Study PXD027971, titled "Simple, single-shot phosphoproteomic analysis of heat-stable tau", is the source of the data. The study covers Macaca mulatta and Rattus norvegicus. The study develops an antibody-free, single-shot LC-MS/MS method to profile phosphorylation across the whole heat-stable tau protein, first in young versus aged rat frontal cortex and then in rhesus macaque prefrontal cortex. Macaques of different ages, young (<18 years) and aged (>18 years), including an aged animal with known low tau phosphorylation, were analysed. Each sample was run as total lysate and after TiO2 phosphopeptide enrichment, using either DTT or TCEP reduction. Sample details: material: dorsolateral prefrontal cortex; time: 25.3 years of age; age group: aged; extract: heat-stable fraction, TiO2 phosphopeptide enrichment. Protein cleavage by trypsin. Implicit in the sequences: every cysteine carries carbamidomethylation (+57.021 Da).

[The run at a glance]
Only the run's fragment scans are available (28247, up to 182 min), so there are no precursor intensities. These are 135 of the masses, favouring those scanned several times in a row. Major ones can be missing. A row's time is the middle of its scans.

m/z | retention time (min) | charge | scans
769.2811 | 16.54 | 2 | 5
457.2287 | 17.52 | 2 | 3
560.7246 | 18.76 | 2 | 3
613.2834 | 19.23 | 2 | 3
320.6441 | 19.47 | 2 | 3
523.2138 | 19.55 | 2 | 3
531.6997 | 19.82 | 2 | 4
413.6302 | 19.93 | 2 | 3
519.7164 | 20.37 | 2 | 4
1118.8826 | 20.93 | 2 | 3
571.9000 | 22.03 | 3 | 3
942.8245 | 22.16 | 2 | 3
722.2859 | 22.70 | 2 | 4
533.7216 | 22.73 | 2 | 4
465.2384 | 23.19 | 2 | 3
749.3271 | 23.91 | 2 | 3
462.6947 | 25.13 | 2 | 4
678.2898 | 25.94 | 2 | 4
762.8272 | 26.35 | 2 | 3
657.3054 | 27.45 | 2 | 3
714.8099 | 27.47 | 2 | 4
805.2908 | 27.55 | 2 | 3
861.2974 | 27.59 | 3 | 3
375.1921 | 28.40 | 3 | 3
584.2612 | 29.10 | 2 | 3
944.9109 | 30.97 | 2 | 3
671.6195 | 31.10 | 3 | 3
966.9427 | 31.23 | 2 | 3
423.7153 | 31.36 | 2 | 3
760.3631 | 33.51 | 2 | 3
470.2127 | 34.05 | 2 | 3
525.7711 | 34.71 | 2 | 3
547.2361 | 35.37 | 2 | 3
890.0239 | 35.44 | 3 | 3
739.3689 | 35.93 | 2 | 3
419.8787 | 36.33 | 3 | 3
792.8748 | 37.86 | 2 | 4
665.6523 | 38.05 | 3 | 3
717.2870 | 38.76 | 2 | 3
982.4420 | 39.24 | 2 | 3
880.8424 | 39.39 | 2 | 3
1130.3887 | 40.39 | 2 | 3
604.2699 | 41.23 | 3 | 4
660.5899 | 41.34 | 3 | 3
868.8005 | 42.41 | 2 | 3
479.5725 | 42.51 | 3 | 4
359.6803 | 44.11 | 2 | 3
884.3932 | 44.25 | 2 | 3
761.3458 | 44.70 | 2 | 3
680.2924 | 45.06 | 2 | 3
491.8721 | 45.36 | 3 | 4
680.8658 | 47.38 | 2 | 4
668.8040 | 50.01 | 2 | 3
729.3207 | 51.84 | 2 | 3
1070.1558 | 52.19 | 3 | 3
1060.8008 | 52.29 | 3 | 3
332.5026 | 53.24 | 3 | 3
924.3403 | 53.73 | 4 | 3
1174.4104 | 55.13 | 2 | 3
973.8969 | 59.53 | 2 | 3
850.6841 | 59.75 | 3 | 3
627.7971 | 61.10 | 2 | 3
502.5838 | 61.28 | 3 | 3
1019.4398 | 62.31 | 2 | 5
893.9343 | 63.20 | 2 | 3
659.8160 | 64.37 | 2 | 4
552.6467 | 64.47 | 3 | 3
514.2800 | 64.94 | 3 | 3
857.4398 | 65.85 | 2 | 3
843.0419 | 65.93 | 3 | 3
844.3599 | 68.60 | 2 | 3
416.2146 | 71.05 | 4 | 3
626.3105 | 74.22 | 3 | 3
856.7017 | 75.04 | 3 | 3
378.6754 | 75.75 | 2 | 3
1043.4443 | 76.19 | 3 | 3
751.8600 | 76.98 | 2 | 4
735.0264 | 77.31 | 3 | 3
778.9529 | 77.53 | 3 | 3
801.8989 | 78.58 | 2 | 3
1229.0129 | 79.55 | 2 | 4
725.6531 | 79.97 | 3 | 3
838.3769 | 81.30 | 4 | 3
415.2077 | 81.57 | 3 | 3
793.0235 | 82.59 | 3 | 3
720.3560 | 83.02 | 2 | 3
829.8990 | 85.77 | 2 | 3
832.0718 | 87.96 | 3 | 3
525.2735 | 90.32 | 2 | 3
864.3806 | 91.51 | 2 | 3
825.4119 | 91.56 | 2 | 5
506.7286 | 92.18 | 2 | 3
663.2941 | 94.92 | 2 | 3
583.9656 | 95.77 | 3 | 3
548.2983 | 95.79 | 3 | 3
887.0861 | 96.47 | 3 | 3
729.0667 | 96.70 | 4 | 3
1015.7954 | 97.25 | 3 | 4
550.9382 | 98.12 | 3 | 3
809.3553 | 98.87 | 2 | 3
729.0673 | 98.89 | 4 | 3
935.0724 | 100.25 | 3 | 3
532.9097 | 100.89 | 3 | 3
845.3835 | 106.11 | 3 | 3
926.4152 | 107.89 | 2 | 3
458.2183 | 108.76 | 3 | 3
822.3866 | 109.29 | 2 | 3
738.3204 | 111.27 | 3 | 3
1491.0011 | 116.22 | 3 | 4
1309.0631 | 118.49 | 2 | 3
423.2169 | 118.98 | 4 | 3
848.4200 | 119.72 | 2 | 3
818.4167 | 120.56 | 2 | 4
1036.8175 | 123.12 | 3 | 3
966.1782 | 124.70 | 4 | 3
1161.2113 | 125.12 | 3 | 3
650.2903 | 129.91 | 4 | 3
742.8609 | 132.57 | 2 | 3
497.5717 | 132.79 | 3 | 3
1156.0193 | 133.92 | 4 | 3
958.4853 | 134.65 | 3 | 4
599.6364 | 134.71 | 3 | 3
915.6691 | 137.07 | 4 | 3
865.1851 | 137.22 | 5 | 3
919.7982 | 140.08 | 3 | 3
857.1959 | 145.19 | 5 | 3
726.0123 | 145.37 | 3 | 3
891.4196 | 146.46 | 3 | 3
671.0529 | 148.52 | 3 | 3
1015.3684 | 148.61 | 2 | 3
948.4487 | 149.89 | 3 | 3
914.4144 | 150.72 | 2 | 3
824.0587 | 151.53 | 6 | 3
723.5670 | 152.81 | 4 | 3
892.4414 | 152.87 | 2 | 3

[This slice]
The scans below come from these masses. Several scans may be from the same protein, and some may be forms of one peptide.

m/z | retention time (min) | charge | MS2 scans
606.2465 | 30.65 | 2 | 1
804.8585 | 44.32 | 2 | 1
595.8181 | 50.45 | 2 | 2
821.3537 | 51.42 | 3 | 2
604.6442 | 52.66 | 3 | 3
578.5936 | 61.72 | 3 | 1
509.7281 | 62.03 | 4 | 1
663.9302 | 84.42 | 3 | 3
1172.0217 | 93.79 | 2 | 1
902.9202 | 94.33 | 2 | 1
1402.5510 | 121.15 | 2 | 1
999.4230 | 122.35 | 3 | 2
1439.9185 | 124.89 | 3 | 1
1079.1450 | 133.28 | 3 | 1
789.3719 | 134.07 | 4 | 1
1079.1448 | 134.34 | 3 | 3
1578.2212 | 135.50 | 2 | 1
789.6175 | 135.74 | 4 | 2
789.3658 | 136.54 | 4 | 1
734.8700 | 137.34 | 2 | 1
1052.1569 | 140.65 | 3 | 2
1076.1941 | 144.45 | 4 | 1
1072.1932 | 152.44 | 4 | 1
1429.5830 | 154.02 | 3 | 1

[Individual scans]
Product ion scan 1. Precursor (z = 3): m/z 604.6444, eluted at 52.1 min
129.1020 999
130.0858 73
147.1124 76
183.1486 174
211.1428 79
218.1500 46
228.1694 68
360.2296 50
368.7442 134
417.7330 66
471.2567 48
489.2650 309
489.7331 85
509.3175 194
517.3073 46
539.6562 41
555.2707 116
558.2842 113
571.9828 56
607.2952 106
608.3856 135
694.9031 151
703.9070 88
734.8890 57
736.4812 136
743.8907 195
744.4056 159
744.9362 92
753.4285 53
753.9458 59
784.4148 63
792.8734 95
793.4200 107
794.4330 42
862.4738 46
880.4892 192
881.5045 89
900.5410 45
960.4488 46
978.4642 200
Rank 1: unknown

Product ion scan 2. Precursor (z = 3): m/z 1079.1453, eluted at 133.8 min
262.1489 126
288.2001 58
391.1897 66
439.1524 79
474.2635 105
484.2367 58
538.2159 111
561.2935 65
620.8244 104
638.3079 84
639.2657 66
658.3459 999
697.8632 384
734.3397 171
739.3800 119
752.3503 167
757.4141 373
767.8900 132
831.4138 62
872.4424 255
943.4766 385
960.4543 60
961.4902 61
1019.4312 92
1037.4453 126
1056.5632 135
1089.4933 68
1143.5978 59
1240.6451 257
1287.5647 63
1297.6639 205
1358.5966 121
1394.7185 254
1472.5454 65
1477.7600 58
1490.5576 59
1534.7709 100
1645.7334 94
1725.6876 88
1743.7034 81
Rank 1: EN[+0.9840]GHVTISES[+79.9663]PEELGT[+79.9663]PGPSLADVPGLESR 0.90
What each peak is:
262.1489 126 y2
288.2001 58 unassigned
391.1897 66 y3
439.1524 79 b4
474.2635 105 unassigned
484.2367 58 int PSLAD
538.2159 111 b5
561.2935 65 y5
620.8244 104 y12++
638.3079 84 unassigned
639.2657 66 b6
658.3459 999 y6
697.8632 384 y14++
734.3397 171 b7-H2O
739.3800 119 y15-H3PO4++
752.3503 167 b7
757.4141 373 y7
767.8900 132 y16-H3PO4++
831.4138 62 unassigned
872.4424 255 y8
943.4766 385 y9
960.4543 60 unassigned
961.4902 61 unassigned
1019.4312 92 unassigned
1037.4453 126 b10-H3PO4
1056.5632 135 y10
1089.4933 68 unassigned
1143.5978 59 y11
1240.6451 257 y12
1287.5647 63 unassigned
1297.6639 205 y13
1358.5966 121 unassigned
1394.7185 254 y14
1472.5454 65 b13-H2O
1477.7600 58 y15-H3PO4
1490.5576 59 b13
1534.7709 100 y16-H3PO4
1645.7334 94 unassigned
1725.6876 88 unassigned
1743.7034 81 b16-H3PO4

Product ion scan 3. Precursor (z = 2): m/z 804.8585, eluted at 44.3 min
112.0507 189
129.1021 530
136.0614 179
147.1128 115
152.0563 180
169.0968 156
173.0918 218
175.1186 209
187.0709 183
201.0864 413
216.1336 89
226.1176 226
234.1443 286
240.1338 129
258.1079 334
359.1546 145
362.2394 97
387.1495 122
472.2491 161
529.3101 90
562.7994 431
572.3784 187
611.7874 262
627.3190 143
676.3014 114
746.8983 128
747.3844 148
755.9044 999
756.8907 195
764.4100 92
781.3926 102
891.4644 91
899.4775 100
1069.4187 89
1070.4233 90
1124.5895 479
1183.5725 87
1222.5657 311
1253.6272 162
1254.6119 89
Rank 1: AEGEPQEES[+79.9663]PLKSK 0.99
What each peak is:
112.0507 189 unassigned
129.1021 530 y1-H2O
136.0614 179 unassigned
147.1128 115 y1
152.0563 180 unassigned
169.0968 156 unassigned
173.0918 218 a2
175.1186 209 unassigned
187.0709 183 int EG
201.0864 413 b2
216.1336 89 y2-H2O
226.1176 226 int PQ
234.1443 286 y2
240.1338 129 unassigned
258.1079 334 b3
359.1546 145 a4
362.2394 97 y3
387.1495 122 b4
472.2491 161 unassigned
529.3101 90 unassigned
562.7994 431 y10-H3PO4++
572.3784 187 y5
611.7874 262 y10++
627.3190 143 y11-H3PO4++
676.3014 114 unassigned
746.8983 128 unassigned
747.3844 148 unassigned
755.9044 999 unassigned
756.8907 195 unassigned
764.4100 92 unassigned
781.3926 102 unassigned
891.4644 91 unassigned
899.4775 100 y8-H3PO4
1069.4187 89 unassigned
1070.4233 90 unassigned
1124.5895 479 y10-H3PO4
1183.5725 87 unassigned
1222.5657 311 y10
1253.6272 162 y11-H3PO4
1254.6119 89 unassigned

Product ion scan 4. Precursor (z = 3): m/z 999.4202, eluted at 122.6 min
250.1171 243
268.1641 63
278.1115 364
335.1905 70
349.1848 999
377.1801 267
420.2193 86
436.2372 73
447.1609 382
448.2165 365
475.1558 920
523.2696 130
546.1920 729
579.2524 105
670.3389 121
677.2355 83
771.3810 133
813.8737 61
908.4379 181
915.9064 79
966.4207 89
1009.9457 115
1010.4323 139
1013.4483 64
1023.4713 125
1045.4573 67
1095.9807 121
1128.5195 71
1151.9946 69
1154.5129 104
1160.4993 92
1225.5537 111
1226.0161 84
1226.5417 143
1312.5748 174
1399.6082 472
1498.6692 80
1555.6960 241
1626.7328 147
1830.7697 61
Rank 1: [-17.0265]-QS[+79.9663]PVAMETASTGM[+15.9949]AGVSSAMDHTFSTTSK 0.99
What each peak is:
250.1171 243 unassigned
268.1641 63 int PVA
278.1115 364 b3-H3PO4
335.1905 70 y3
349.1848 999 unassigned
377.1801 267 b4-H3PO4
420.2193 86 unassigned
436.2372 73 y4
447.1609 382 a4
448.2165 365 b5-H3PO4
475.1558 920 b4
523.2696 130 y5
546.1920 729 b5
579.2524 105 b6-H3PO4
670.3389 121 y6
677.2355 83 b6
771.3810 133 y7
813.8737 61 y16++
908.4379 181 y8
915.9064 79 y18++
966.4207 89 y19++
1009.9457 115 y20++
1010.4323 139 unassigned
1013.4483 64 unassigned
1023.4713 125 y9
1045.4573 67 y21++
1095.9807 121 y22++
1128.5195 71 unassigned
1151.9946 69 y23-NH3++
1154.5129 104 y10
1160.4993 92 y23++
1225.5537 111 y11
1226.0161 84 y24++
1226.5417 143 unassigned
1312.5748 174 y12
1399.6082 472 y13
1498.6692 80 y14
1555.6960 241 y15
1626.7328 147 y16
1830.7697 61 y18

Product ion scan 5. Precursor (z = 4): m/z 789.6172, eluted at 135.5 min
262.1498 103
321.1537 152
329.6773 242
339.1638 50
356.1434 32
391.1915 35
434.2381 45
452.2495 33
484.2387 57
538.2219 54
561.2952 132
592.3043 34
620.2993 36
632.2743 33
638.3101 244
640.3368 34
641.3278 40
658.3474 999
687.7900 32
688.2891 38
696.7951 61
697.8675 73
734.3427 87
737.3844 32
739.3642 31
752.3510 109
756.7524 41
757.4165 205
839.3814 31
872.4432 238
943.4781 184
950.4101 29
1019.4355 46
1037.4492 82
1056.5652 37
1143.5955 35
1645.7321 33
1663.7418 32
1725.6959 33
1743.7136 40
Relative to scan 2, this peptide measures about 79.97 Da lighter. Shared peaks include scan 2's y5, y6, y7, y8, y9, y10, y11 and y14++.
Rank 1: EN[+0.9840]GHVT[+79.9663]ISESPEELGTPGPSLADVPGLESR 0.90
What each peak is:
262.1498 103 y2
321.1537 152 unassigned
329.6773 242 y6++
339.1638 50 int PGPS
356.1434 32 int PEE
391.1915 35 y3
434.2381 45 unassigned
452.2495 33 int PGPSL
484.2387 57 int PSLAD
538.2219 54 b5
561.2952 132 y5
592.3043 34 unassigned
620.2993 36 unassigned
632.2743 33 b12-H3PO4++
638.3101 244 unassigned
640.3368 34 y6-H2O
641.3278 40 y6-NH3
658.3474 999 y6
687.7900 32 unassigned
688.2891 38 unassigned
696.7951 61 b13-H3PO4++
697.8675 73 y14++
734.3427 87 b7-H3PO4
737.3844 32 unassigned
739.3642 31 unassigned
752.3510 109 unassigned
756.7524 41 unassigned
757.4165 205 y7
839.3814 31 unassigned
872.4432 238 y8
943.4781 184 y9
950.4101 29 b9-H3PO4
1019.4355 46 unassigned
1037.4492 82 b10-H3PO4
1056.5652 37 y10
1143.5955 35 y11
1645.7321 33 unassigned
1663.7418 32 b16-H3PO4
1725.6959 33 unassigned
1743.7136 40 b16-H2O

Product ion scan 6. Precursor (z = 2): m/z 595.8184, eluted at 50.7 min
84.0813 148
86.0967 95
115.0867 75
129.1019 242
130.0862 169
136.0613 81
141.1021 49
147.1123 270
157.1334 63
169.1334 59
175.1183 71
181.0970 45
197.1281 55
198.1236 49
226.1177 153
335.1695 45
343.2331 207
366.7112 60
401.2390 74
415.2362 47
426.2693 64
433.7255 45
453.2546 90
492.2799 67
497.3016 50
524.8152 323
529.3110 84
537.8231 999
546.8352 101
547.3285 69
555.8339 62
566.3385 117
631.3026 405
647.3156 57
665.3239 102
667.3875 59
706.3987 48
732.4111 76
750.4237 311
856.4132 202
Rank 1: RAPQITT[+79.9663]PVK 0.99
What each peak is:
84.0813 148 imm K-NH3
86.0967 95 imm L/I
115.0867 75 unassigned
129.1019 242 y1-H2O
130.0862 169 y1-NH3
136.0613 81 unassigned
141.1021 49 unassigned
147.1123 270 y1
157.1334 63 unassigned
169.1334 59 unassigned
175.1183 71 unassigned
181.0970 45 unassigned
197.1281 55 unassigned
198.1236 49 unassigned
226.1177 153 unassigned
335.1695 45 unassigned
343.2331 207 y3
366.7112 60 unassigned
401.2390 74 unassigned
415.2362 47 unassigned
426.2693 64 y4-H3PO4
433.7255 45 y7++
453.2546 90 b4
492.2799 67 unassigned
497.3016 50 unassigned
524.8152 323 unassigned
529.3110 84 unassigned
537.8231 999 unassigned
546.8352 101 unassigned
547.3285 69 unassigned
555.8339 62 unassigned
566.3385 117 b5
631.3026 405 unassigned
647.3156 57 unassigned
665.3239 102 unassigned
667.3875 59 b6
706.3987 48 unassigned
732.4111 76 unassigned
750.4237 311 b7-H3PO4
856.4132 202 unassigned

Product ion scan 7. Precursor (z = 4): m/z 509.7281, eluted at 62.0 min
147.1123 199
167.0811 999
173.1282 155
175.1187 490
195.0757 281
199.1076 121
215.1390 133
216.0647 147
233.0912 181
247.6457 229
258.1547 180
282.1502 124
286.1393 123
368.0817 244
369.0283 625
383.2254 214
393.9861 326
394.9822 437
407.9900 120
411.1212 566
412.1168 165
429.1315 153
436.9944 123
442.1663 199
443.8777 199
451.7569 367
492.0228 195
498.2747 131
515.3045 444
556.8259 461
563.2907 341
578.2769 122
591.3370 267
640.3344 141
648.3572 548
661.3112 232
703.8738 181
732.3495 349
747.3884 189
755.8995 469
Rank 1: YS[+79.9663]PSQNS[+79.9663]PIHHIPSRR 0.95
What each peak is:
147.1123 199 unassigned
167.0811 999 unassigned
173.1282 155 unassigned
175.1187 490 y1
195.0757 281 unassigned
199.1076 121 unassigned
215.1390 133 unassigned
216.0647 147 unassigned
233.0912 181 b2-H3PO4
247.6457 229 unassigned
258.1547 180 y4++
282.1502 124 unassigned
286.1393 123 unassigned
368.0817 244 unassigned
369.0283 625 unassigned
383.2254 214 y6++
393.9861 326 unassigned
394.9822 437 unassigned
407.9900 120 unassigned
411.1212 566 unassigned
412.1168 165 unassigned
429.1315 153 unassigned
436.9944 123 unassigned
442.1663 199 unassigned
443.8777 199 unassigned
451.7569 367 y7++
492.0228 195 unassigned
498.2747 131 y4-NH3
515.3045 444 y4
556.8259 461 y9++
563.2907 341 unassigned
578.2769 122 unassigned
591.3370 267 y10-H3PO4++
640.3344 141 unassigned
648.3572 548 y11-H3PO4++
661.3112 232 unassigned
703.8738 181 unassigned
732.3495 349 unassigned
747.3884 189 unassigned
755.8995 469 y13-H3PO4++

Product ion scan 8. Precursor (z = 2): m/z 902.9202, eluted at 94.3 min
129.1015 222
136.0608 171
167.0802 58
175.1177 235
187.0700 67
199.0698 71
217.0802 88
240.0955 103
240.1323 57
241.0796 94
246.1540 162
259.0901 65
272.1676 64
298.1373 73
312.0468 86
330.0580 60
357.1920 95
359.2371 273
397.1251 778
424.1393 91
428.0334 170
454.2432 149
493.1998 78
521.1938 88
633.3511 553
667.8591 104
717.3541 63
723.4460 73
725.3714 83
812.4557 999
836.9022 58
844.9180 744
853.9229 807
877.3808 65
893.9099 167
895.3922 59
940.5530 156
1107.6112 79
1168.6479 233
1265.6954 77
Rank 1: EQDS[+79.9663]PPMKPGALDAIR 0.99
What each peak is:
129.1015 222 unassigned
136.0608 171 unassigned
167.0802 58 unassigned
175.1177 235 y1
187.0700 67 int DA
199.0698 71 unassigned
217.0802 88 unassigned
240.0955 103 b2-H2O
240.1323 57 unassigned
241.0796 94 b2-NH3
246.1540 162 unassigned
259.0901 65 unassigned
272.1676 64 unassigned
298.1373 73 unassigned
312.0468 86 unassigned
330.0580 60 unassigned
357.1920 95 int PMK
359.2371 273 y3
397.1251 778 unassigned
424.1393 91 unassigned
428.0334 170 unassigned
454.2432 149 int PPMK
493.1998 78 unassigned
521.1938 88 unassigned
633.3511 553 y12++
667.8591 104 y13-H3PO4++
717.3541 63 unassigned
723.4460 73 unassigned
725.3714 83 y14-H3PO4++
812.4557 999 y8
836.9022 58 unassigned
844.9180 744 unassigned
853.9229 807 prec-H3PO4++
877.3808 65 unassigned
893.9099 167 prec-H2O++
895.3922 59 b8-H3PO4
940.5530 156 y9
1107.6112 79 unassigned
1168.6479 233 y11
1265.6954 77 y12

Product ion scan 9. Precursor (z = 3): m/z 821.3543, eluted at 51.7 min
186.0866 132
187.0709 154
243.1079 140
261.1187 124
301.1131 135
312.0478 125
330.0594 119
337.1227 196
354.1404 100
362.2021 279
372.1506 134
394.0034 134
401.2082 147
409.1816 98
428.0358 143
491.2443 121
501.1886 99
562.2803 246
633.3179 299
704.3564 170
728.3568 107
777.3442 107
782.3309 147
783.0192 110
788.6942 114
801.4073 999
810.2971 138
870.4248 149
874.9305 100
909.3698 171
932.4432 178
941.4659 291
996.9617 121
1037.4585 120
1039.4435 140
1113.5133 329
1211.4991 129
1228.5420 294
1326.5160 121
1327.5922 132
Rank 1: none found

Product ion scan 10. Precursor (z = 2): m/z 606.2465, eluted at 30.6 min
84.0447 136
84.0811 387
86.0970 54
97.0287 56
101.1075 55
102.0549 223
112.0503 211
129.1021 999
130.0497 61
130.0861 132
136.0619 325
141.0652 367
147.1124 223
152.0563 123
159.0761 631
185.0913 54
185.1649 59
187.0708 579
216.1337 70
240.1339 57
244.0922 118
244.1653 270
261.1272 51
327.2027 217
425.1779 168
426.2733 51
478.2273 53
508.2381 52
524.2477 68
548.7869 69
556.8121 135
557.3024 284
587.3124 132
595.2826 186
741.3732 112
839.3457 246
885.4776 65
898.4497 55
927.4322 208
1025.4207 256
Rank 1: GEGEDEAVT[+79.9663]PK 0.99
What each peak is:
84.0447 136 imm E-H2O
84.0811 387 imm K-NH3
86.0970 54 unassigned
97.0287 56 unassigned
101.1075 55 imm K
102.0549 223 imm E
112.0503 211 unassigned
129.1021 999 y1-H2O
130.0497 61 unassigned
130.0861 132 y1-NH3
136.0619 325 unassigned
141.0652 367 unassigned
147.1124 223 y1
152.0563 123 unassigned
159.0761 631 a2
185.0913 54 unassigned
185.1649 59 unassigned
187.0708 579 b2
216.1337 70 unassigned
240.1339 57 unassigned
244.0922 118 b3
244.1653 270 y2
261.1272 51 unassigned
327.2027 217 y3-H3PO4
425.1779 168 y3
426.2733 51 y4-H3PO4
478.2273 53 unassigned
508.2381 52 unassigned
524.2477 68 y4
548.7869 69 unassigned
556.8121 135 unassigned
557.3024 284 unassigned
587.3124 132 unassigned
595.2826 186 y5
741.3732 112 y7-H3PO4
839.3457 246 y7
885.4776 65 unassigned
898.4497 55 unassigned
927.4322 208 y9-H3PO4
1025.4207 256 y9

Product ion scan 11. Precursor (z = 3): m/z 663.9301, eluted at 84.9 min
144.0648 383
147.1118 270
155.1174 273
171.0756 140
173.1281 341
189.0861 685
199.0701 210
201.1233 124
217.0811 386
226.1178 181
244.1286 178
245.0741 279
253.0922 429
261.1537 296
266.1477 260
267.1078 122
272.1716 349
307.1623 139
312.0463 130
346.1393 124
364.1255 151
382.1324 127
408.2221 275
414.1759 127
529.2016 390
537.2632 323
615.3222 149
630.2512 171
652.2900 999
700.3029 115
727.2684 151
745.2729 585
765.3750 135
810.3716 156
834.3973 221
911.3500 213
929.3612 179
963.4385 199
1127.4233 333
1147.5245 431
Rank 1: DTFEHDPSES[+79.9663]IDEFNK 0.90; or DTFEHDPS[+79.9663]ESIDEFNK 0.10
What each peak is (first sequence):
144.0648 383 unassigned
147.1118 270 y1
155.1174 273 unassigned
171.0756 140 unassigned
173.1281 341 unassigned
189.0861 685 a2
199.0701 210 b2-H2O
201.1233 124 unassigned
217.0811 386 b2
226.1178 181 unassigned
244.1286 178 y2-NH3
245.0741 279 int DE
253.0922 429 int HD
261.1537 296 y2
266.1477 260 unassigned
267.1078 122 int EH
272.1716 349 unassigned
307.1623 139 unassigned
312.0463 130 unassigned
346.1393 124 b3-H2O
364.1255 151 int EHD-H2O
382.1324 127 int EHD
408.2221 275 y3
414.1759 127 int FEH
529.2016 390 int FEHD
537.2632 323 y4
615.3222 149 unassigned
630.2512 171 b5
652.2900 999 y5
700.3029 115 y12-H3PO4++
727.2684 151 unassigned
745.2729 585 b6
765.3750 135 y6
810.3716 156 unassigned
834.3973 221 y7-H3PO4
911.3500 213 b8-H2O
929.3612 179 b8
963.4385 199 y8-H3PO4
1127.4233 333 b10-H3PO4
1147.5245 431 y10-H3PO4

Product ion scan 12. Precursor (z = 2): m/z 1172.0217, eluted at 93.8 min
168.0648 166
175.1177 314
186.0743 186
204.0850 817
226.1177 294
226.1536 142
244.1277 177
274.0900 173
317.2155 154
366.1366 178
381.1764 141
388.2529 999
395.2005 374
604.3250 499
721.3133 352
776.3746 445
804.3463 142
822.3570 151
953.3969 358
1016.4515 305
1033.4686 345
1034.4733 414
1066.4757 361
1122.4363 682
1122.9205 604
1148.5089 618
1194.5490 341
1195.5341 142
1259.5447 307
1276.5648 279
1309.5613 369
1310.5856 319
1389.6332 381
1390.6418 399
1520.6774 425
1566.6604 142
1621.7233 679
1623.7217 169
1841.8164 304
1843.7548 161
Rank 1: KDQEGYTMLQDQEGDTDAGLK via the M+1 peak 0.90
What each peak is:
168.0648 166 unassigned
175.1177 314 unassigned
186.0743 186 unassigned
204.0850 817 unassigned
226.1177 294 b2-H2O
226.1536 142 unassigned
244.1277 177 b2
274.0900 173 unassigned
317.2155 154 y3
366.1366 178 unassigned
381.1764 141 unassigned
388.2529 999 y4
395.2005 374 unassigned
604.3250 499 y6
721.3133 352 b6
776.3746 445 y8
804.3463 142 b7-H2O
822.3570 151 b7
953.3969 358 b8
1016.4515 305 y10-NH3
1033.4686 345 y10
1034.4733 414 y10 13C
1066.4757 361 b9
1122.4363 682 unassigned
1122.9205 604 unassigned
1148.5089 618 y11
1194.5490 341 b10
1195.5341 142 unassigned
1259.5447 307 y12-NH3
1276.5648 279 y12
1309.5613 369 b11
1310.5856 319 unassigned
1389.6332 381 y13
1390.6418 399 y13 13C
1520.6774 425 y14
1566.6604 142 b13
1621.7233 679 y15
1623.7217 169 unassigned
1841.8164 304 y17
1843.7548 161 unassigned

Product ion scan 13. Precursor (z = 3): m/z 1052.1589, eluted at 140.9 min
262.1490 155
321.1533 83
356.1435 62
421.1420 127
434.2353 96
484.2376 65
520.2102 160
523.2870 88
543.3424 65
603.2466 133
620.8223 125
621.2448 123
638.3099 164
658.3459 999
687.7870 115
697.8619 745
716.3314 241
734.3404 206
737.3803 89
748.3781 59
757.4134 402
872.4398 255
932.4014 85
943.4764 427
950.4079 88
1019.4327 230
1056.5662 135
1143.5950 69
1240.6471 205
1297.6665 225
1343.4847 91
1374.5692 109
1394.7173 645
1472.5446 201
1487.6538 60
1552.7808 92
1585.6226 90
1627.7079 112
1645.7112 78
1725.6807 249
Relative to scan 5, this peptide measures about 0.98 Da lighter. The peaks in common include that scan's y2, y6, y7, y8, y9, y10, y11 and y14++.
Rank 1: ENGHVTISES[+79.9663]PEELGTPGPSLADVPGLESR 0.70; or ENGHVTIS[+79.9663]ESPEELGTPGPSLADVPGLESR 0.15; or ENGHVT[+79.9663]ISESPEELGTPGPSLADVPGLESR 0.05
What each peak is (first sequence):
262.1490 155 y2
321.1533 83 unassigned
356.1435 62 int PEE
421.1420 127 b4-NH3
434.2353 96 unassigned
484.2376 65 int PSLAD
520.2102 160 b5-NH3
523.2870 88 int PGPSLA
543.3424 65 unassigned
603.2466 133 unassigned
620.8223 125 y12++
621.2448 123 unassigned
638.3099 164 unassigned
658.3459 999 y6
687.7870 115 unassigned
697.8619 745 y14++
716.3314 241 unassigned
734.3404 206 b7-NH3
737.3803 89 unassigned
748.3781 59 y15++
757.4134 402 y7
872.4398 255 y8
932.4014 85 unassigned
943.4764 427 y9
950.4079 88 b9-NH3
1019.4327 230 unassigned
1056.5662 135 y10
1143.5950 69 y11
1240.6471 205 y12
1297.6665 225 y13
1343.4847 91 unassigned
1374.5692 109 unassigned
1394.7173 645 y14
1472.5446 201 b13-NH3
1487.6538 60 unassigned
1552.7808 92 y16
1585.6226 90 b14-NH3
1627.7079 112 unassigned
1645.7112 78 unassigned
1725.6807 249 unassigned

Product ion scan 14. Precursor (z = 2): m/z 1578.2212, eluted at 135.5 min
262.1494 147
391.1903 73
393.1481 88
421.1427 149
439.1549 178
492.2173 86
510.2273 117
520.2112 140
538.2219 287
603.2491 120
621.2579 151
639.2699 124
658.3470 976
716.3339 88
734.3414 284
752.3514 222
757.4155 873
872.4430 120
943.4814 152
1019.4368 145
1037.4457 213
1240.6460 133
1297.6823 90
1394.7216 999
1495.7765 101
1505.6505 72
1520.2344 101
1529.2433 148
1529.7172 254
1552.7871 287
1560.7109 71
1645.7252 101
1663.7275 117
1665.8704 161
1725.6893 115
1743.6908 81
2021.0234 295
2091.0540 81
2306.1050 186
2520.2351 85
Same neutral mass as scan 5, at another charge and at about the same time. A modification may sit on another residue here, which would move the fragments between the two sites. Shared peaks include that scan's b5, y2, y3, y6, y7, y8 and y9.
Rank 1: EN[+0.9840]GHVTIS[+79.9663]ESPEELGTPGPSLADVPGLESR 0.90
What each peak is:
262.1494 147 y2
391.1903 73 y3
393.1481 88 unassigned
421.1427 149 b4-H2O
439.1549 178 b4
492.2173 86 unassigned
510.2273 117 a5
520.2112 140 b5-H2O
538.2219 287 b5
603.2491 120 unassigned
621.2579 151 b6-H2O
639.2699 124 b6
658.3470 976 y6
716.3339 88 unassigned
734.3414 284 b7-H2O
752.3514 222 b7
757.4155 873 y7
872.4430 120 y8
943.4814 152 y9
1019.4368 145 unassigned
1037.4457 213 b10-H3PO4
1240.6460 133 y12
1297.6823 90 unassigned
1394.7216 999 y14
1495.7765 101 y15
1505.6505 72 unassigned
1520.2344 101 unassigned
1529.2433 148 unassigned
1529.7172 254 unassigned
1552.7871 287 y16
1560.7109 71 unassigned
1645.7252 101 unassigned
1663.7275 117 b16-H3PO4
1665.8704 161 y17
1725.6893 115 unassigned
1743.6908 81 b16-H2O
2021.0234 295 y20
2091.0540 81 unassigned
2306.1050 186 y23-H3PO4
2520.2351 85 y25-H3PO4

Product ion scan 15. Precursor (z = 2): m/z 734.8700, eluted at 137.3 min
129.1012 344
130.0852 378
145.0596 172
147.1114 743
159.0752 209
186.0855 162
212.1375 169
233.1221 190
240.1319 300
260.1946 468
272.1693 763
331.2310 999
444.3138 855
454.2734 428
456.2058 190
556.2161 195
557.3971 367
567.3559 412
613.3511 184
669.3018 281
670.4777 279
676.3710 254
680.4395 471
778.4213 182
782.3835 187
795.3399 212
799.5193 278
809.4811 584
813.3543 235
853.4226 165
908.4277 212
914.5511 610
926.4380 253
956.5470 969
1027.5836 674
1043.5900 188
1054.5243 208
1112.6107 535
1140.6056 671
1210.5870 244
Rank 1: GSIS[+79.9663]EDELIIAIK via the M+1 peak 0.99
What each peak is:
129.1012 344 y1-H2O
130.0852 378 y1-NH3
145.0596 172 b2
147.1114 743 y1
159.0752 209 unassigned
186.0855 162 unassigned
212.1375 169 unassigned
233.1221 190 unassigned
240.1319 300 b3-H2O
260.1946 468 y2
272.1693 763 unassigned
331.2310 999 y3
444.3138 855 y4
454.2734 428 unassigned
456.2058 190 b5-H3PO4
556.2161 195 unassigned
557.3971 367 y5
567.3559 412 unassigned
613.3511 184 y11-H3PO4++
669.3018 281 unassigned
670.4777 279 y6
676.3710 254 unassigned
680.4395 471 unassigned
778.4213 182 unassigned
782.3835 187 unassigned
795.3399 212 unassigned
799.5193 278 y7
809.4811 584 unassigned
813.3543 235 b8-H3PO4
853.4226 165 unassigned
908.4277 212 unassigned
914.5511 610 y8
926.4380 253 b9-H3PO4
956.5470 969 unassigned
1027.5836 674 unassigned
1043.5900 188 y9
1054.5243 208 unassigned
1112.6107 535 y10-H3PO4
1140.6056 671 unassigned
1210.5870 244 y10

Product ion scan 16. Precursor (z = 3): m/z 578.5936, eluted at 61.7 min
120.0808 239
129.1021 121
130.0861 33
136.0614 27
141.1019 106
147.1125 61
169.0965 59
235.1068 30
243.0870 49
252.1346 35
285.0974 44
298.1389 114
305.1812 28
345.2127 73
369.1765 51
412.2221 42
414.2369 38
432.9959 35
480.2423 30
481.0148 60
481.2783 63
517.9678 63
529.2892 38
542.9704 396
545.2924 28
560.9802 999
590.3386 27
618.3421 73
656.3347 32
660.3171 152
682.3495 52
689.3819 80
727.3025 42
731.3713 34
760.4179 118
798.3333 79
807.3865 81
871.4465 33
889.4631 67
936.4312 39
Rank 1: KSTVEDFEANTS[+79.9663]PTK 0.95
What each peak is:
120.0808 239 imm F
129.1021 121 y1-H2O
130.0861 33 y1-NH3
136.0614 27 unassigned
141.1019 106 unassigned
147.1125 61 y1
169.0965 59 unassigned
235.1068 30 unassigned
243.0870 49 unassigned
252.1346 35 unassigned
285.0974 44 unassigned
298.1389 114 unassigned
305.1812 28 unassigned
345.2127 73 y3
369.1765 51 unassigned
412.2221 42 unassigned
414.2369 38 y4-H3PO4
432.9959 35 unassigned
480.2423 30 unassigned
481.0148 60 unassigned
481.2783 63 unassigned
517.9678 63 unassigned
529.2892 38 unassigned
542.9704 396 unassigned
545.2924 28 b5
560.9802 999 unassigned
590.3386 27 unassigned
618.3421 73 unassigned
656.3347 32 unassigned
660.3171 152 b6
682.3495 52 unassigned
689.3819 80 unassigned
727.3025 42 y6
731.3713 34 unassigned
760.4179 118 unassigned
798.3333 79 y7
807.3865 81 b7
871.4465 33 unassigned
889.4631 67 unassigned
936.4312 39 b8

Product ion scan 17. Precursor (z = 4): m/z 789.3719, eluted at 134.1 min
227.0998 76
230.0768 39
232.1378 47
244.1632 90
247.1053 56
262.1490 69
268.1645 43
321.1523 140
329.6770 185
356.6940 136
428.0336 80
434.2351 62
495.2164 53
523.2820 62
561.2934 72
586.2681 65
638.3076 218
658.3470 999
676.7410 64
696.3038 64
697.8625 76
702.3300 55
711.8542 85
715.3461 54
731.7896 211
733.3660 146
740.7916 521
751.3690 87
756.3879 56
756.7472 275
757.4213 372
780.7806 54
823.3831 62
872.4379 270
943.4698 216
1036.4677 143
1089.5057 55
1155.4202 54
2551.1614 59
Relative to scan 14, this peptide measures about 0.97 Da lighter. Shared peaks include that scan's y2, y6, y7, y8 and y9. Shifted by that mass: that scan's b7 to 751.3690.
Rank 1: ENGHVTISES[+79.9663]PEELGTPGPSLADVPGLESR 0.65; or ENGHVTIS[+79.9663]ESPEELGTPGPSLADVPGLESR 0.20; or something else 0.15
What each peak is (first sequence):
227.0998 76 int PE
230.0768 39 unassigned
232.1378 47 unassigned
244.1632 90 unassigned
247.1053 56 unassigned
262.1490 69 y2
268.1645 43 int PGL
321.1523 140 unassigned
329.6770 185 y6++
356.6940 136 unassigned
428.0336 80 unassigned
434.2351 62 unassigned
495.2164 53 unassigned
523.2820 62 int PGPSLA
561.2934 72 y5
586.2681 65 unassigned
638.3076 218 unassigned
658.3470 999 y6
676.7410 64 unassigned
696.3038 64 b13-H3PO4++
697.8625 76 y14++
702.3300 55 unassigned
711.8542 85 unassigned
715.3461 54 unassigned
731.7896 211 unassigned
733.3660 146 b7-H2O
740.7916 521 unassigned
751.3690 87 b7
756.3879 56 unassigned
756.7472 275 unassigned
757.4213 372 y7
780.7806 54 unassigned
823.3831 62 unassigned
872.4379 270 y8
943.4698 216 y9
1036.4677 143 b10-H3PO4
1089.5057 55 unassigned
1155.4202 54 unassigned
2551.1614 59 unassigned

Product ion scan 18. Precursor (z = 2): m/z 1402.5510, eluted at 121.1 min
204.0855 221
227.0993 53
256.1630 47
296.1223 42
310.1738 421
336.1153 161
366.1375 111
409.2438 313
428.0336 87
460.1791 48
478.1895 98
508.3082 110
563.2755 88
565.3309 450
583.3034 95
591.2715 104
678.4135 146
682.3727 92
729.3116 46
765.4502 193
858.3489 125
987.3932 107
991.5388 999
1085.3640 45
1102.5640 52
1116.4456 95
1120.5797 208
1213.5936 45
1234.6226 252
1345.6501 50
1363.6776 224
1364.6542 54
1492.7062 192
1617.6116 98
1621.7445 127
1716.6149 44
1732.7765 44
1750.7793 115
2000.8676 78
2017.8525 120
Rank 1: AAYGDLS[+79.9663]S[+79.9663]EEEEENEPESLGVVYK 0.90
What each peak is:
204.0855 221 unassigned
227.0993 53 int EP
256.1630 47 int GVV
296.1223 42 unassigned
310.1738 421 y2
336.1153 161 int YGD
366.1375 111 unassigned
409.2438 313 y3
428.0336 87 unassigned
460.1791 48 b5-H2O
478.1895 98 b5
508.3082 110 y4
563.2755 88 a6
565.3309 450 y5
583.3034 95 int PESLGV
591.2715 104 b6
678.4135 146 y6
682.3727 92 unassigned
729.3116 46 unassigned
765.4502 193 y7
858.3489 125 unassigned
987.3932 107 unassigned
991.5388 999 y9
1085.3640 45 unassigned
1102.5640 52 y10-H2O
1116.4456 95 unassigned
1120.5797 208 y10
1213.5936 45 unassigned
1234.6226 252 y11
1345.6501 50 y12-H2O
1363.6776 224 unassigned
1364.6542 54 unassigned
1492.7062 192 y13
1617.6116 98 unassigned
1621.7445 127 y14
1716.6149 44 unassigned
1732.7765 44 y15-H2O
1750.7793 115 y15
2000.8676 78 unassigned
2017.8525 120 unassigned

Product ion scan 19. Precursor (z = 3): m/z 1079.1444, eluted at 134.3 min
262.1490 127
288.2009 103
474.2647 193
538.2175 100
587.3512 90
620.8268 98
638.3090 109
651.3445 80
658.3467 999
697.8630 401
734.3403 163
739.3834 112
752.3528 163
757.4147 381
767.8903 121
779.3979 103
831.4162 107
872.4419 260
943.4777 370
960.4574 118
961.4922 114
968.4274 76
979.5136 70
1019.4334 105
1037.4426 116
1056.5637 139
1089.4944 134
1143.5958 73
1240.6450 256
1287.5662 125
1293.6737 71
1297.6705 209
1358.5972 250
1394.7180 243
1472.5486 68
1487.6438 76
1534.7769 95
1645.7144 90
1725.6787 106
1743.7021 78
The same precursor as scan 2. A modification may sit on another residue here, which would move the fragments between the two sites. The peaks in common include scan 2's y9, y10, y11, y12, y12++, y13, y14 and y14++.
Rank 1: EN[+0.9840]GHVT[+79.9663]ISESPEELGT[+79.9663]PGPSLADVPGLESR 0.90
What each peak is:
262.1490 127 y2
288.2009 103 unassigned
474.2647 193 unassigned
538.2175 100 b5
587.3512 90 unassigned
620.8268 98 y12++
638.3090 109 unassigned
651.3445 80 unassigned
658.3467 999 y6
697.8630 401 y14++
734.3403 163 b7-H3PO4
739.3834 112 y15-H3PO4++
752.3528 163 unassigned
757.4147 381 y7
767.8903 121 y16-H3PO4++
779.3979 103 unassigned
831.4162 107 unassigned
872.4419 260 y8
943.4777 370 y9
960.4574 118 unassigned
961.4922 114 unassigned
968.4274 76 unassigned
979.5136 70 unassigned
1019.4334 105 unassigned
1037.4426 116 b10-H3PO4
1056.5637 139 y10
1089.4944 134 unassigned
1143.5958 73 y11
1240.6450 256 y12
1287.5662 125 unassigned
1293.6737 71 unassigned
1297.6705 209 y13
1358.5972 250 unassigned
1394.7180 243 y14
1472.5486 68 b13-H2O
1487.6438 76 unassigned
1534.7769 95 y16-H3PO4
1645.7144 90 unassigned
1725.6787 106 unassigned
1743.7021 78 b16-H3PO4

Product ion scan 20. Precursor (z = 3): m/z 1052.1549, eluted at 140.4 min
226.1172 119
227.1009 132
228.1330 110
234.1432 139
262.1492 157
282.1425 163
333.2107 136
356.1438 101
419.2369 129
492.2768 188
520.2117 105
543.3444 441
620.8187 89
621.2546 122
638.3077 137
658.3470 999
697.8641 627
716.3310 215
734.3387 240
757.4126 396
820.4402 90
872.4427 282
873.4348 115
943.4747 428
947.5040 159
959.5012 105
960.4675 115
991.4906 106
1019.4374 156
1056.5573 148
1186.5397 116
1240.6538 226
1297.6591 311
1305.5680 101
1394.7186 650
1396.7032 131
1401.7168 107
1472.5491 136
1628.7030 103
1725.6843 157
Relative to scan 14, the neutral mass is about 0.98 Da lighter. Recurring here: that scan's y2, y6, y7, y8, y9, y12 and y14.
Rank 1: ENGHVTISES[+79.9663]PEELGTPGPSLADVPGLESR 0.60; or ENGHVTIS[+79.9663]ESPEELGTPGPSLADVPGLESR 0.15; or ENGHVT[+79.9663]ISESPEELGTPGPSLADVPGLESR 0.10
What each peak is (first sequence):
226.1172 119 unassigned
227.1009 132 int PE
228.1330 110 unassigned
234.1432 139 unassigned
262.1492 157 y2
282.1425 163 unassigned
333.2107 136 unassigned
356.1438 101 int PEE
419.2369 129 unassigned
492.2768 188 unassigned
520.2117 105 b5-NH3
543.3444 441 unassigned
620.8187 89 y12++
621.2546 122 b6-NH3
638.3077 137 unassigned
658.3470 999 y6
697.8641 627 y14++
716.3310 215 unassigned
734.3387 240 b7-NH3
757.4126 396 y7
820.4402 90 unassigned
872.4427 282 y8
873.4348 115 unassigned
943.4747 428 y9
947.5040 159 unassigned
959.5012 105 unassigned
960.4675 115 unassigned
991.4906 106 unassigned
1019.4374 156 unassigned
1056.5573 148 y10
1186.5397 116 unassigned
1240.6538 226 y12
1297.6591 311 y13
1305.5680 101 unassigned
1394.7186 650 y14
1396.7032 131 unassigned
1401.7168 107 unassigned
1472.5491 136 b13-NH3
1628.7030 103 unassigned
1725.6843 157 unassigned

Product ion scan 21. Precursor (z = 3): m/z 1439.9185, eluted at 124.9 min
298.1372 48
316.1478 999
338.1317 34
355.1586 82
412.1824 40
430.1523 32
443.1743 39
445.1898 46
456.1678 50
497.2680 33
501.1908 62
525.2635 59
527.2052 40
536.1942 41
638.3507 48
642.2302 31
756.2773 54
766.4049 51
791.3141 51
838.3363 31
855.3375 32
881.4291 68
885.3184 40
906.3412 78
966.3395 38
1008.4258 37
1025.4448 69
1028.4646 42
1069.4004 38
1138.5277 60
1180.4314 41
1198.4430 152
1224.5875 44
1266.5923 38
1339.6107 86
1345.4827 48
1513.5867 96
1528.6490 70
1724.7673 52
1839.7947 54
Rank 1: NEEGAPQEGILQDM[+15.9949]PVDPDNEAYEM[+15.9949]PSEEGYQDYEPEA 0.90
What each peak is:
298.1372 48 y3-H2O
316.1478 999 y3
338.1317 34 unassigned
355.1586 82 int PQE
412.1824 40 int PQEG
430.1523 32 b4
443.1743 39 int PSEE
445.1898 46 y4
456.1678 50 int PDNE
497.2680 33 unassigned
501.1908 62 b5
525.2635 59 int PQEGI
527.2052 40 int PDNEA
536.1942 41 int QDYE
638.3507 48 int PQEGIL
642.2302 31 unassigned
756.2773 54 unassigned
766.4049 51 unassigned
791.3141 51 unassigned
838.3363 31 unassigned
855.3375 32 b8
881.4291 68 unassigned
885.3184 40 unassigned
906.3412 78 unassigned
966.3395 38 unassigned
1008.4258 37 b10-NH3
1025.4448 69 b10
1028.4646 42 unassigned
1069.4004 38 unassigned
1138.5277 60 b11
1180.4314 41 unassigned
1198.4430 152 unassigned
1224.5875 44 unassigned
1266.5923 38 b12
1339.6107 86 unassigned
1345.4827 48 unassigned
1513.5867 96 y13
1528.6490 70 b14
1724.7673 52 b16
1839.7947 54 b17

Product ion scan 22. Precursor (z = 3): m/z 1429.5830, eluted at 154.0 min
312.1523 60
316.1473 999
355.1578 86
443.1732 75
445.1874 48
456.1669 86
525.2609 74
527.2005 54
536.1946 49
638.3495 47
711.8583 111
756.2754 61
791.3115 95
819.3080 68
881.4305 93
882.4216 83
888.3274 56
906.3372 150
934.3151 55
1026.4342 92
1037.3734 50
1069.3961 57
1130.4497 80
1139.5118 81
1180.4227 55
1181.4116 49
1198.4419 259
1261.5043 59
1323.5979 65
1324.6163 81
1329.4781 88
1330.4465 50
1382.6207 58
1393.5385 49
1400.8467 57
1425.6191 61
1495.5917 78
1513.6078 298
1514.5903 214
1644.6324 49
Rank 1: N[+0.9840]EEGAPQEGILQDMPVDPDNEAYEMPSEEGYQDYEPEA 0.40; or NEEGAPQ[+0.9840]EGILQDMPVDPDNEAYEMPSEEGYQDYEPEA 0.15; or something else 0.45
What each peak is (first sequence):
312.1523 60 int PVD
316.1473 999 y3
355.1578 86 int PQE
443.1732 75 int PSEE
445.1874 48 y4
456.1669 86 unassigned
525.2609 74 unassigned
527.2005 54 unassigned
536.1946 49 int QDYE
638.3495 47 int PQEGIL
711.8583 111 unassigned
756.2754 61 unassigned
791.3115 95 unassigned
819.3080 68 unassigned
881.4305 93 unassigned
882.4216 83 unassigned
888.3274 56 unassigned
906.3372 150 unassigned
934.3151 55 unassigned
1026.4342 92 b10
1037.3734 50 unassigned
1069.3961 57 unassigned
1130.4497 80 unassigned
1139.5118 81 b11
1180.4227 55 unassigned
1181.4116 49 unassigned
1198.4419 259 unassigned
1261.5043 59 unassigned
1323.5979 65 unassigned
1324.6163 81 unassigned
1329.4781 88 unassigned
1330.4465 50 unassigned
1382.6207 58 b13
1393.5385 49 unassigned
1400.8467 57 unassigned
1425.6191 61 unassigned
1495.5917 78 y13-H2O
1513.6078 298 y13
1514.5903 214 unassigned
1644.6324 49 y14

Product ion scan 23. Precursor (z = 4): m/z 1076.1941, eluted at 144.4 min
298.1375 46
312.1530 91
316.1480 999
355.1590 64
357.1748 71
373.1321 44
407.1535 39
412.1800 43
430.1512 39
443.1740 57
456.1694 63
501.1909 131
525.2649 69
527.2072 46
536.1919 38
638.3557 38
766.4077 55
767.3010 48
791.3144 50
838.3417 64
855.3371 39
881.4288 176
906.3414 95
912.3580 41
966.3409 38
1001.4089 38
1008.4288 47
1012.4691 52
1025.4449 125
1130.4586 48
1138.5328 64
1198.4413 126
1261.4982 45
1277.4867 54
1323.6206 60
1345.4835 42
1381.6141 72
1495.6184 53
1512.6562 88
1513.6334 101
Relative to scan 21, this peptide measures about 15.99 Da lighter. Shared peaks include scan 21's b4, b5, b8, b10, b11 and y3. Shifted by that mass: that scan's b14 to 1512.6562.
Rank 1: NEEGAPQEGILQDMPVDPDNEAYEM[+15.9949]PSEEGYQDYEPEA 0.85; or something else 0.15
What each peak is:
298.1375 46 y3-H2O
312.1530 91 int PVD
316.1480 999 y3
355.1590 64 int PQE
357.1748 71 int LQD
373.1321 44 b3
407.1535 39 int YQD
412.1800 43 int PQEG
430.1512 39 b4
443.1740 57 int PSEE
456.1694 63 int PDNE
501.1909 131 b5
525.2649 69 int PQEGI
527.2072 46 int PDNEA
536.1919 38 int QDYE
638.3557 38 unassigned
766.4077 55 unassigned
767.3010 48 unassigned
791.3144 50 unassigned
838.3417 64 unassigned
855.3371 39 b8
881.4288 176 unassigned
906.3414 95 unassigned
912.3580 41 b9
966.3409 38 unassigned
1001.4089 38 unassigned
1008.4288 47 b10-NH3
1012.4691 52 unassigned
1025.4449 125 b10
1130.4586 48 unassigned
1138.5328 64 b11
1198.4413 126 unassigned
1261.4982 45 unassigned
1277.4867 54 unassigned
1323.6206 60 unassigned
1345.4835 42 unassigned
1381.6141 72 b13
1495.6184 53 b14-NH3
1512.6562 88 b14
1513.6334 101 unassigned

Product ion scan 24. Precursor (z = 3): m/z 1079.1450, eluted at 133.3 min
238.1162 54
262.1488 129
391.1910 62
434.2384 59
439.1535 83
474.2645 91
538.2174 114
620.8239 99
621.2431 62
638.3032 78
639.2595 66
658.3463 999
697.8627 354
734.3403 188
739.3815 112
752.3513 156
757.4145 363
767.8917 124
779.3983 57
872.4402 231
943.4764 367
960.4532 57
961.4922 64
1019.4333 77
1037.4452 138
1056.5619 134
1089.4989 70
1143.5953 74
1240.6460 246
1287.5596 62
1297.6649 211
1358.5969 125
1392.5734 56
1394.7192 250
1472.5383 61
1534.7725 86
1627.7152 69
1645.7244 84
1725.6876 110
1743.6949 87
The same precursor as scan 2. A modification may sit on another residue here, which would move the fragments between the two sites. Recurring here: that scan's y9, y10, y11, y12, y12++, y13, y14 and y14++.
Rank 1: EN[+0.9840]GHVT[+79.9663]ISESPEELGT[+79.9663]PGPSLADVPGLESR 0.90
What each peak is:
238.1162 54 unassigned
262.1488 129 y2
391.1910 62 y3
434.2384 59 unassigned
439.1535 83 b4
474.2645 91 unassigned
538.2174 114 b5
620.8239 99 y12++
621.2431 62 unassigned
638.3032 78 unassigned
639.2595 66 unassigned
658.3463 999 y6
697.8627 354 y14++
734.3403 188 b7-H3PO4
739.3815 112 y15-H3PO4++
752.3513 156 unassigned
757.4145 363 y7
767.8917 124 y16-H3PO4++
779.3983 57 unassigned
872.4402 231 y8
943.4764 367 y9
960.4532 57 unassigned
961.4922 64 unassigned
1019.4333 77 unassigned
1037.4452 138 b10-H3PO4
1056.5619 134 y10
1089.4989 70 unassigned
1143.5953 74 y11
1240.6460 246 y12
1287.5596 62 unassigned
1297.6649 211 y13
1358.5969 125 unassigned
1392.5734 56 b13-H3PO4
1394.7192 250 y14
1472.5383 61 b13-H2O
1534.7725 86 y16-H3PO4
1627.7152 69 unassigned
1645.7244 84 unassigned
1725.6876 110 unassigned
1743.6949 87 b16-H3PO4

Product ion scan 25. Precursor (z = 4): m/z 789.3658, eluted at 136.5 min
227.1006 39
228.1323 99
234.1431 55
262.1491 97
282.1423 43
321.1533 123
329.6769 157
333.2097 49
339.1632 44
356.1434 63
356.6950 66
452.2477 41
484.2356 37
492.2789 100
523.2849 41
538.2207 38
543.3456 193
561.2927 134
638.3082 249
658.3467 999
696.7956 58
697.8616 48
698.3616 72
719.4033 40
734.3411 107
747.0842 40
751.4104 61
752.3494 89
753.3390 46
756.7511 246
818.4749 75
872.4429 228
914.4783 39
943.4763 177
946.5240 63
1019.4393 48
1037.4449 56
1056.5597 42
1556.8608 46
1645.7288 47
Rank 1: ENGHVTISESPEELGT[+79.9663]PGPSLADVPGLESR 0.40; or ENGHVTISES[+79.9663]PEELGTPGPSLADVPGLESR 0.35; or ENGHVTIS[+79.9663]ESPEELGTPGPSLADVPGLESR 0.10; or something else 0.15
What each peak is (first sequence):
227.1006 39 int PE
228.1323 99 unassigned
234.1431 55 unassigned
262.1491 97 y2
282.1423 43 unassigned
321.1533 123 unassigned
329.6769 157 y6++
333.2097 49 unassigned
339.1632 44 int PGPS
356.1434 63 int PEE
356.6950 66 unassigned
452.2477 41 int PGPSL
484.2356 37 int PSLAD
492.2789 100 unassigned
523.2849 41 int PGPSLA
538.2207 38 unassigned
543.3456 193 unassigned
561.2927 134 y5
638.3082 249 unassigned
658.3467 999 y6
696.7956 58 b13-NH3++
697.8616 48 y14++
698.3616 72 y14++ 13C
719.4033 40 unassigned
734.3411 107 b7-NH3
747.0842 40 unassigned
751.4104 61 unassigned
752.3494 89 unassigned
753.3390 46 b14-NH3++
756.7511 246 unassigned
818.4749 75 unassigned
872.4429 228 y8
914.4783 39 unassigned
943.4763 177 y9
946.5240 63 unassigned
1019.4393 48 unassigned
1037.4449 56 b10-NH3
1056.5597 42 y10
1556.8608 46 unassigned
1645.7288 47 unassigned

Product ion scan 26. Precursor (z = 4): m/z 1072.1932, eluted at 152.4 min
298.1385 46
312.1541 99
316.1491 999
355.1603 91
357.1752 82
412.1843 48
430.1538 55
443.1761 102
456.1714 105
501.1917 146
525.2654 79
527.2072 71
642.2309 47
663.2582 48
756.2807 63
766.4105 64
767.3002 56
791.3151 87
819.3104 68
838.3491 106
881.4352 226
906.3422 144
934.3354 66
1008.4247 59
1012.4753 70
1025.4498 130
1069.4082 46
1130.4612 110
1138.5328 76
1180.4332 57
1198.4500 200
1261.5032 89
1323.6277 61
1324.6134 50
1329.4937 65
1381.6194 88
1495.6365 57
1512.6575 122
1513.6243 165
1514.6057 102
Relative to scan 23, the neutral mass is about 16.00 Da lighter. The peaks in common include scan 23's b4, b5, b10, b11, b13, b14 and y3.
Rank 1: NEEGAPQEGILQDMPVDPDNEAYEMPSEEGYQDYEPEA 0.60; or something else 0.40
What each peak is:
298.1385 46 y3-H2O
312.1541 99 int PVD
316.1491 999 y3
355.1603 91 int PQE
357.1752 82 int LQD
412.1843 48 int PQEG
430.1538 55 b4
443.1761 102 int PSEE
456.1714 105 int PDNE
501.1917 146 b5
525.2654 79 int PQEGI
527.2072 71 int PDNEA
642.2309 47 unassigned
663.2582 48 int PSEEGY
756.2807 63 unassigned
766.4105 64 unassigned
767.3002 56 unassigned
791.3151 87 unassigned
819.3104 68 unassigned
838.3491 106 unassigned
881.4352 226 unassigned
906.3422 144 unassigned
934.3354 66 unassigned
1008.4247 59 b10-NH3
1012.4753 70 unassigned
1025.4498 130 b10
1069.4082 46 unassigned
1130.4612 110 unassigned
1138.5328 76 b11
1180.4332 57 unassigned
1198.4500 200 unassigned
1261.5032 89 unassigned
1323.6277 61 unassigned
1324.6134 50 unassigned
1329.4937 65 unassigned
1381.6194 88 b13
1495.6365 57 b14-NH3
1512.6575 122 b14
1513.6243 165 unassigned
1514.6057 102 unassigned

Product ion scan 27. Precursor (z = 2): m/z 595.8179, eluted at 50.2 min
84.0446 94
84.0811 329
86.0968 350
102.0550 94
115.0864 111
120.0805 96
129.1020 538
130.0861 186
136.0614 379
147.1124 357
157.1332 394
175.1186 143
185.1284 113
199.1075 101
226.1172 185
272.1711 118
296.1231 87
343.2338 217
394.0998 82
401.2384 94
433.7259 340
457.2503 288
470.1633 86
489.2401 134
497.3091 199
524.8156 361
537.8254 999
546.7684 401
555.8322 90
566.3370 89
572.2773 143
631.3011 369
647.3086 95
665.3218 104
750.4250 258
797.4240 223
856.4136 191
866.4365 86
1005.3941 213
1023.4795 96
Same precursor as scan 6. The peaks in common include that scan's b5, y1, y3 and y7++.
Rank 1: RAPQITT[+79.9663]PVK 0.50; or RAPQIT[+79.9663]TPVK 0.35
What each peak is (first sequence):
84.0446 94 imm Q-NH3
84.0811 329 imm K-NH3
86.0968 350 imm L/I
102.0550 94 unassigned
115.0864 111 unassigned
120.0805 96 unassigned
129.1020 538 y1-H2O
130.0861 186 y1-NH3
136.0614 379 unassigned
147.1124 357 y1
157.1332 394 unassigned
175.1186 143 unassigned
185.1284 113 unassigned
199.1075 101 unassigned
226.1172 185 unassigned
272.1711 118 unassigned
296.1231 87 unassigned
343.2338 217 y3
394.0998 82 unassigned
401.2384 94 unassigned
433.7259 340 y7++
457.2503 288 unassigned
470.1633 86 unassigned
489.2401 134 unassigned
497.3091 199 unassigned
524.8156 361 unassigned
537.8254 999 unassigned
546.7684 401 unassigned
555.8322 90 unassigned
566.3370 89 b5
572.2773 143 unassigned
631.3011 369 unassigned
647.3086 95 unassigned
665.3218 104 unassigned
750.4250 258 b7-H3PO4
797.4240 223 unassigned
856.4136 191 unassigned
866.4365 86 y7
1005.3941 213 unassigned
1023.4795 96 unassigned

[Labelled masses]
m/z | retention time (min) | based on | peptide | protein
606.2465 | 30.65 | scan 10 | GEGEDEAVT[+79.9663]PK | RTN1
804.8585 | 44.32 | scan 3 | AEGEPQEES[+79.9663]PLKSK | BCLAF1
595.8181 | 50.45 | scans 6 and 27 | RAPQITT[+79.9663]PVK | RTN1
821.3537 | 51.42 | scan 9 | not assigned | -
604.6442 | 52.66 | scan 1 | not assigned | -
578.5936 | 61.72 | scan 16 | KSTVEDFEANTS[+79.9663]PTK | FAM171B
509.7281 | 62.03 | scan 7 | YS[+79.9663]PSQNS[+79.9663]PIHHIPSRR | BCLAF1
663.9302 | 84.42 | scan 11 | DTFEHDPSES[+79.9663]IDEFNK (site uncertain) | BCLAF1
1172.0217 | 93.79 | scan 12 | KDQEGYTMLQDQEGDTDAGLK via the M+1 peak | MAPT
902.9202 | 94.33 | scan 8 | EQDS[+79.9663]PPMKPGALDAIR | a variant or close relative of RTN1
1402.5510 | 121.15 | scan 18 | AAYGDLS[+79.9663]S[+79.9663]EEEEENEPESLGVVYK | RNF113A
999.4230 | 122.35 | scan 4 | [-17.0265]-QS[+79.9663]PVAMETASTGM[+15.9949]AGVSSAMDHTFSTTSK | RTN1
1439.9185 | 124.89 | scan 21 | NEEGAPQEGILQDM[+15.9949]PVDPDNEAYEM[+15.9949]PSEEGYQDYEPEA | SNCA
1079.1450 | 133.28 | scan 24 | EN[+0.9840]GHVT[+79.9663]ISESPEELGT[+79.9663]PGPSLADVPGLESR | RTN1
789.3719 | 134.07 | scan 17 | ENGHVTISES[+79.9663]PEELGTPGPSLADVPGLESR (site uncertain) | RTN1
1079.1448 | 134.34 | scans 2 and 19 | EN[+0.9840]GHVTISES[+79.9663]PEELGT[+79.9663]PGPSLADVPGLESR | RTN1
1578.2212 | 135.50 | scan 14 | EN[+0.9840]GHVTIS[+79.9663]ESPEELGTPGPSLADVPGLESR | RTN1
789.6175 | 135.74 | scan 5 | EN[+0.9840]GHVT[+79.9663]ISESPEELGTPGPSLADVPGLESR | RTN1
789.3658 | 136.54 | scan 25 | ENGHVTISESPEELGT[+79.9663]PGPSLADVPGLESR (site uncertain) | RTN1
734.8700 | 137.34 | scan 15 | GSIS[+79.9663]EDELIIAIK via the M+1 peak | RTN1
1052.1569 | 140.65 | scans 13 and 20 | ENGHVTISES[+79.9663]PEELGTPGPSLADVPGLESR (site uncertain) | RTN1
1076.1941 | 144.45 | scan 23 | NEEGAPQEGILQDMPVDPDNEAYEM[+15.9949]PSEEGYQDYEPEA | SNCA
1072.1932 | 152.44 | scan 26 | NEEGAPQEGILQDMPVDPDNEAYEMPSEEGYQDYEPEA (uncertain) | SNCA, if the peptide is right
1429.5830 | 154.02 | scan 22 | N[+0.9840]EEGAPQEGILQDMPVDPDNEAYEMPSEEGYQDYEPEA (only a guess) | SNCA, if the peptide is right

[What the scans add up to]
- Scans 2, 4, 5, 6, 8, 10, 13, 14, 15, 17, 19, 20, 24, 25 and 27: 6 peptides of Reticulon (RTN1, I2CY00) or of its close relatives.
- Scans 3, 7 and 11: 3 peptides of BCL2 associated transcription factor 1 (BCLAF1, H9G2F9). These scans cover residues 169-182, 189-204 and 284-299 of its 921 residues.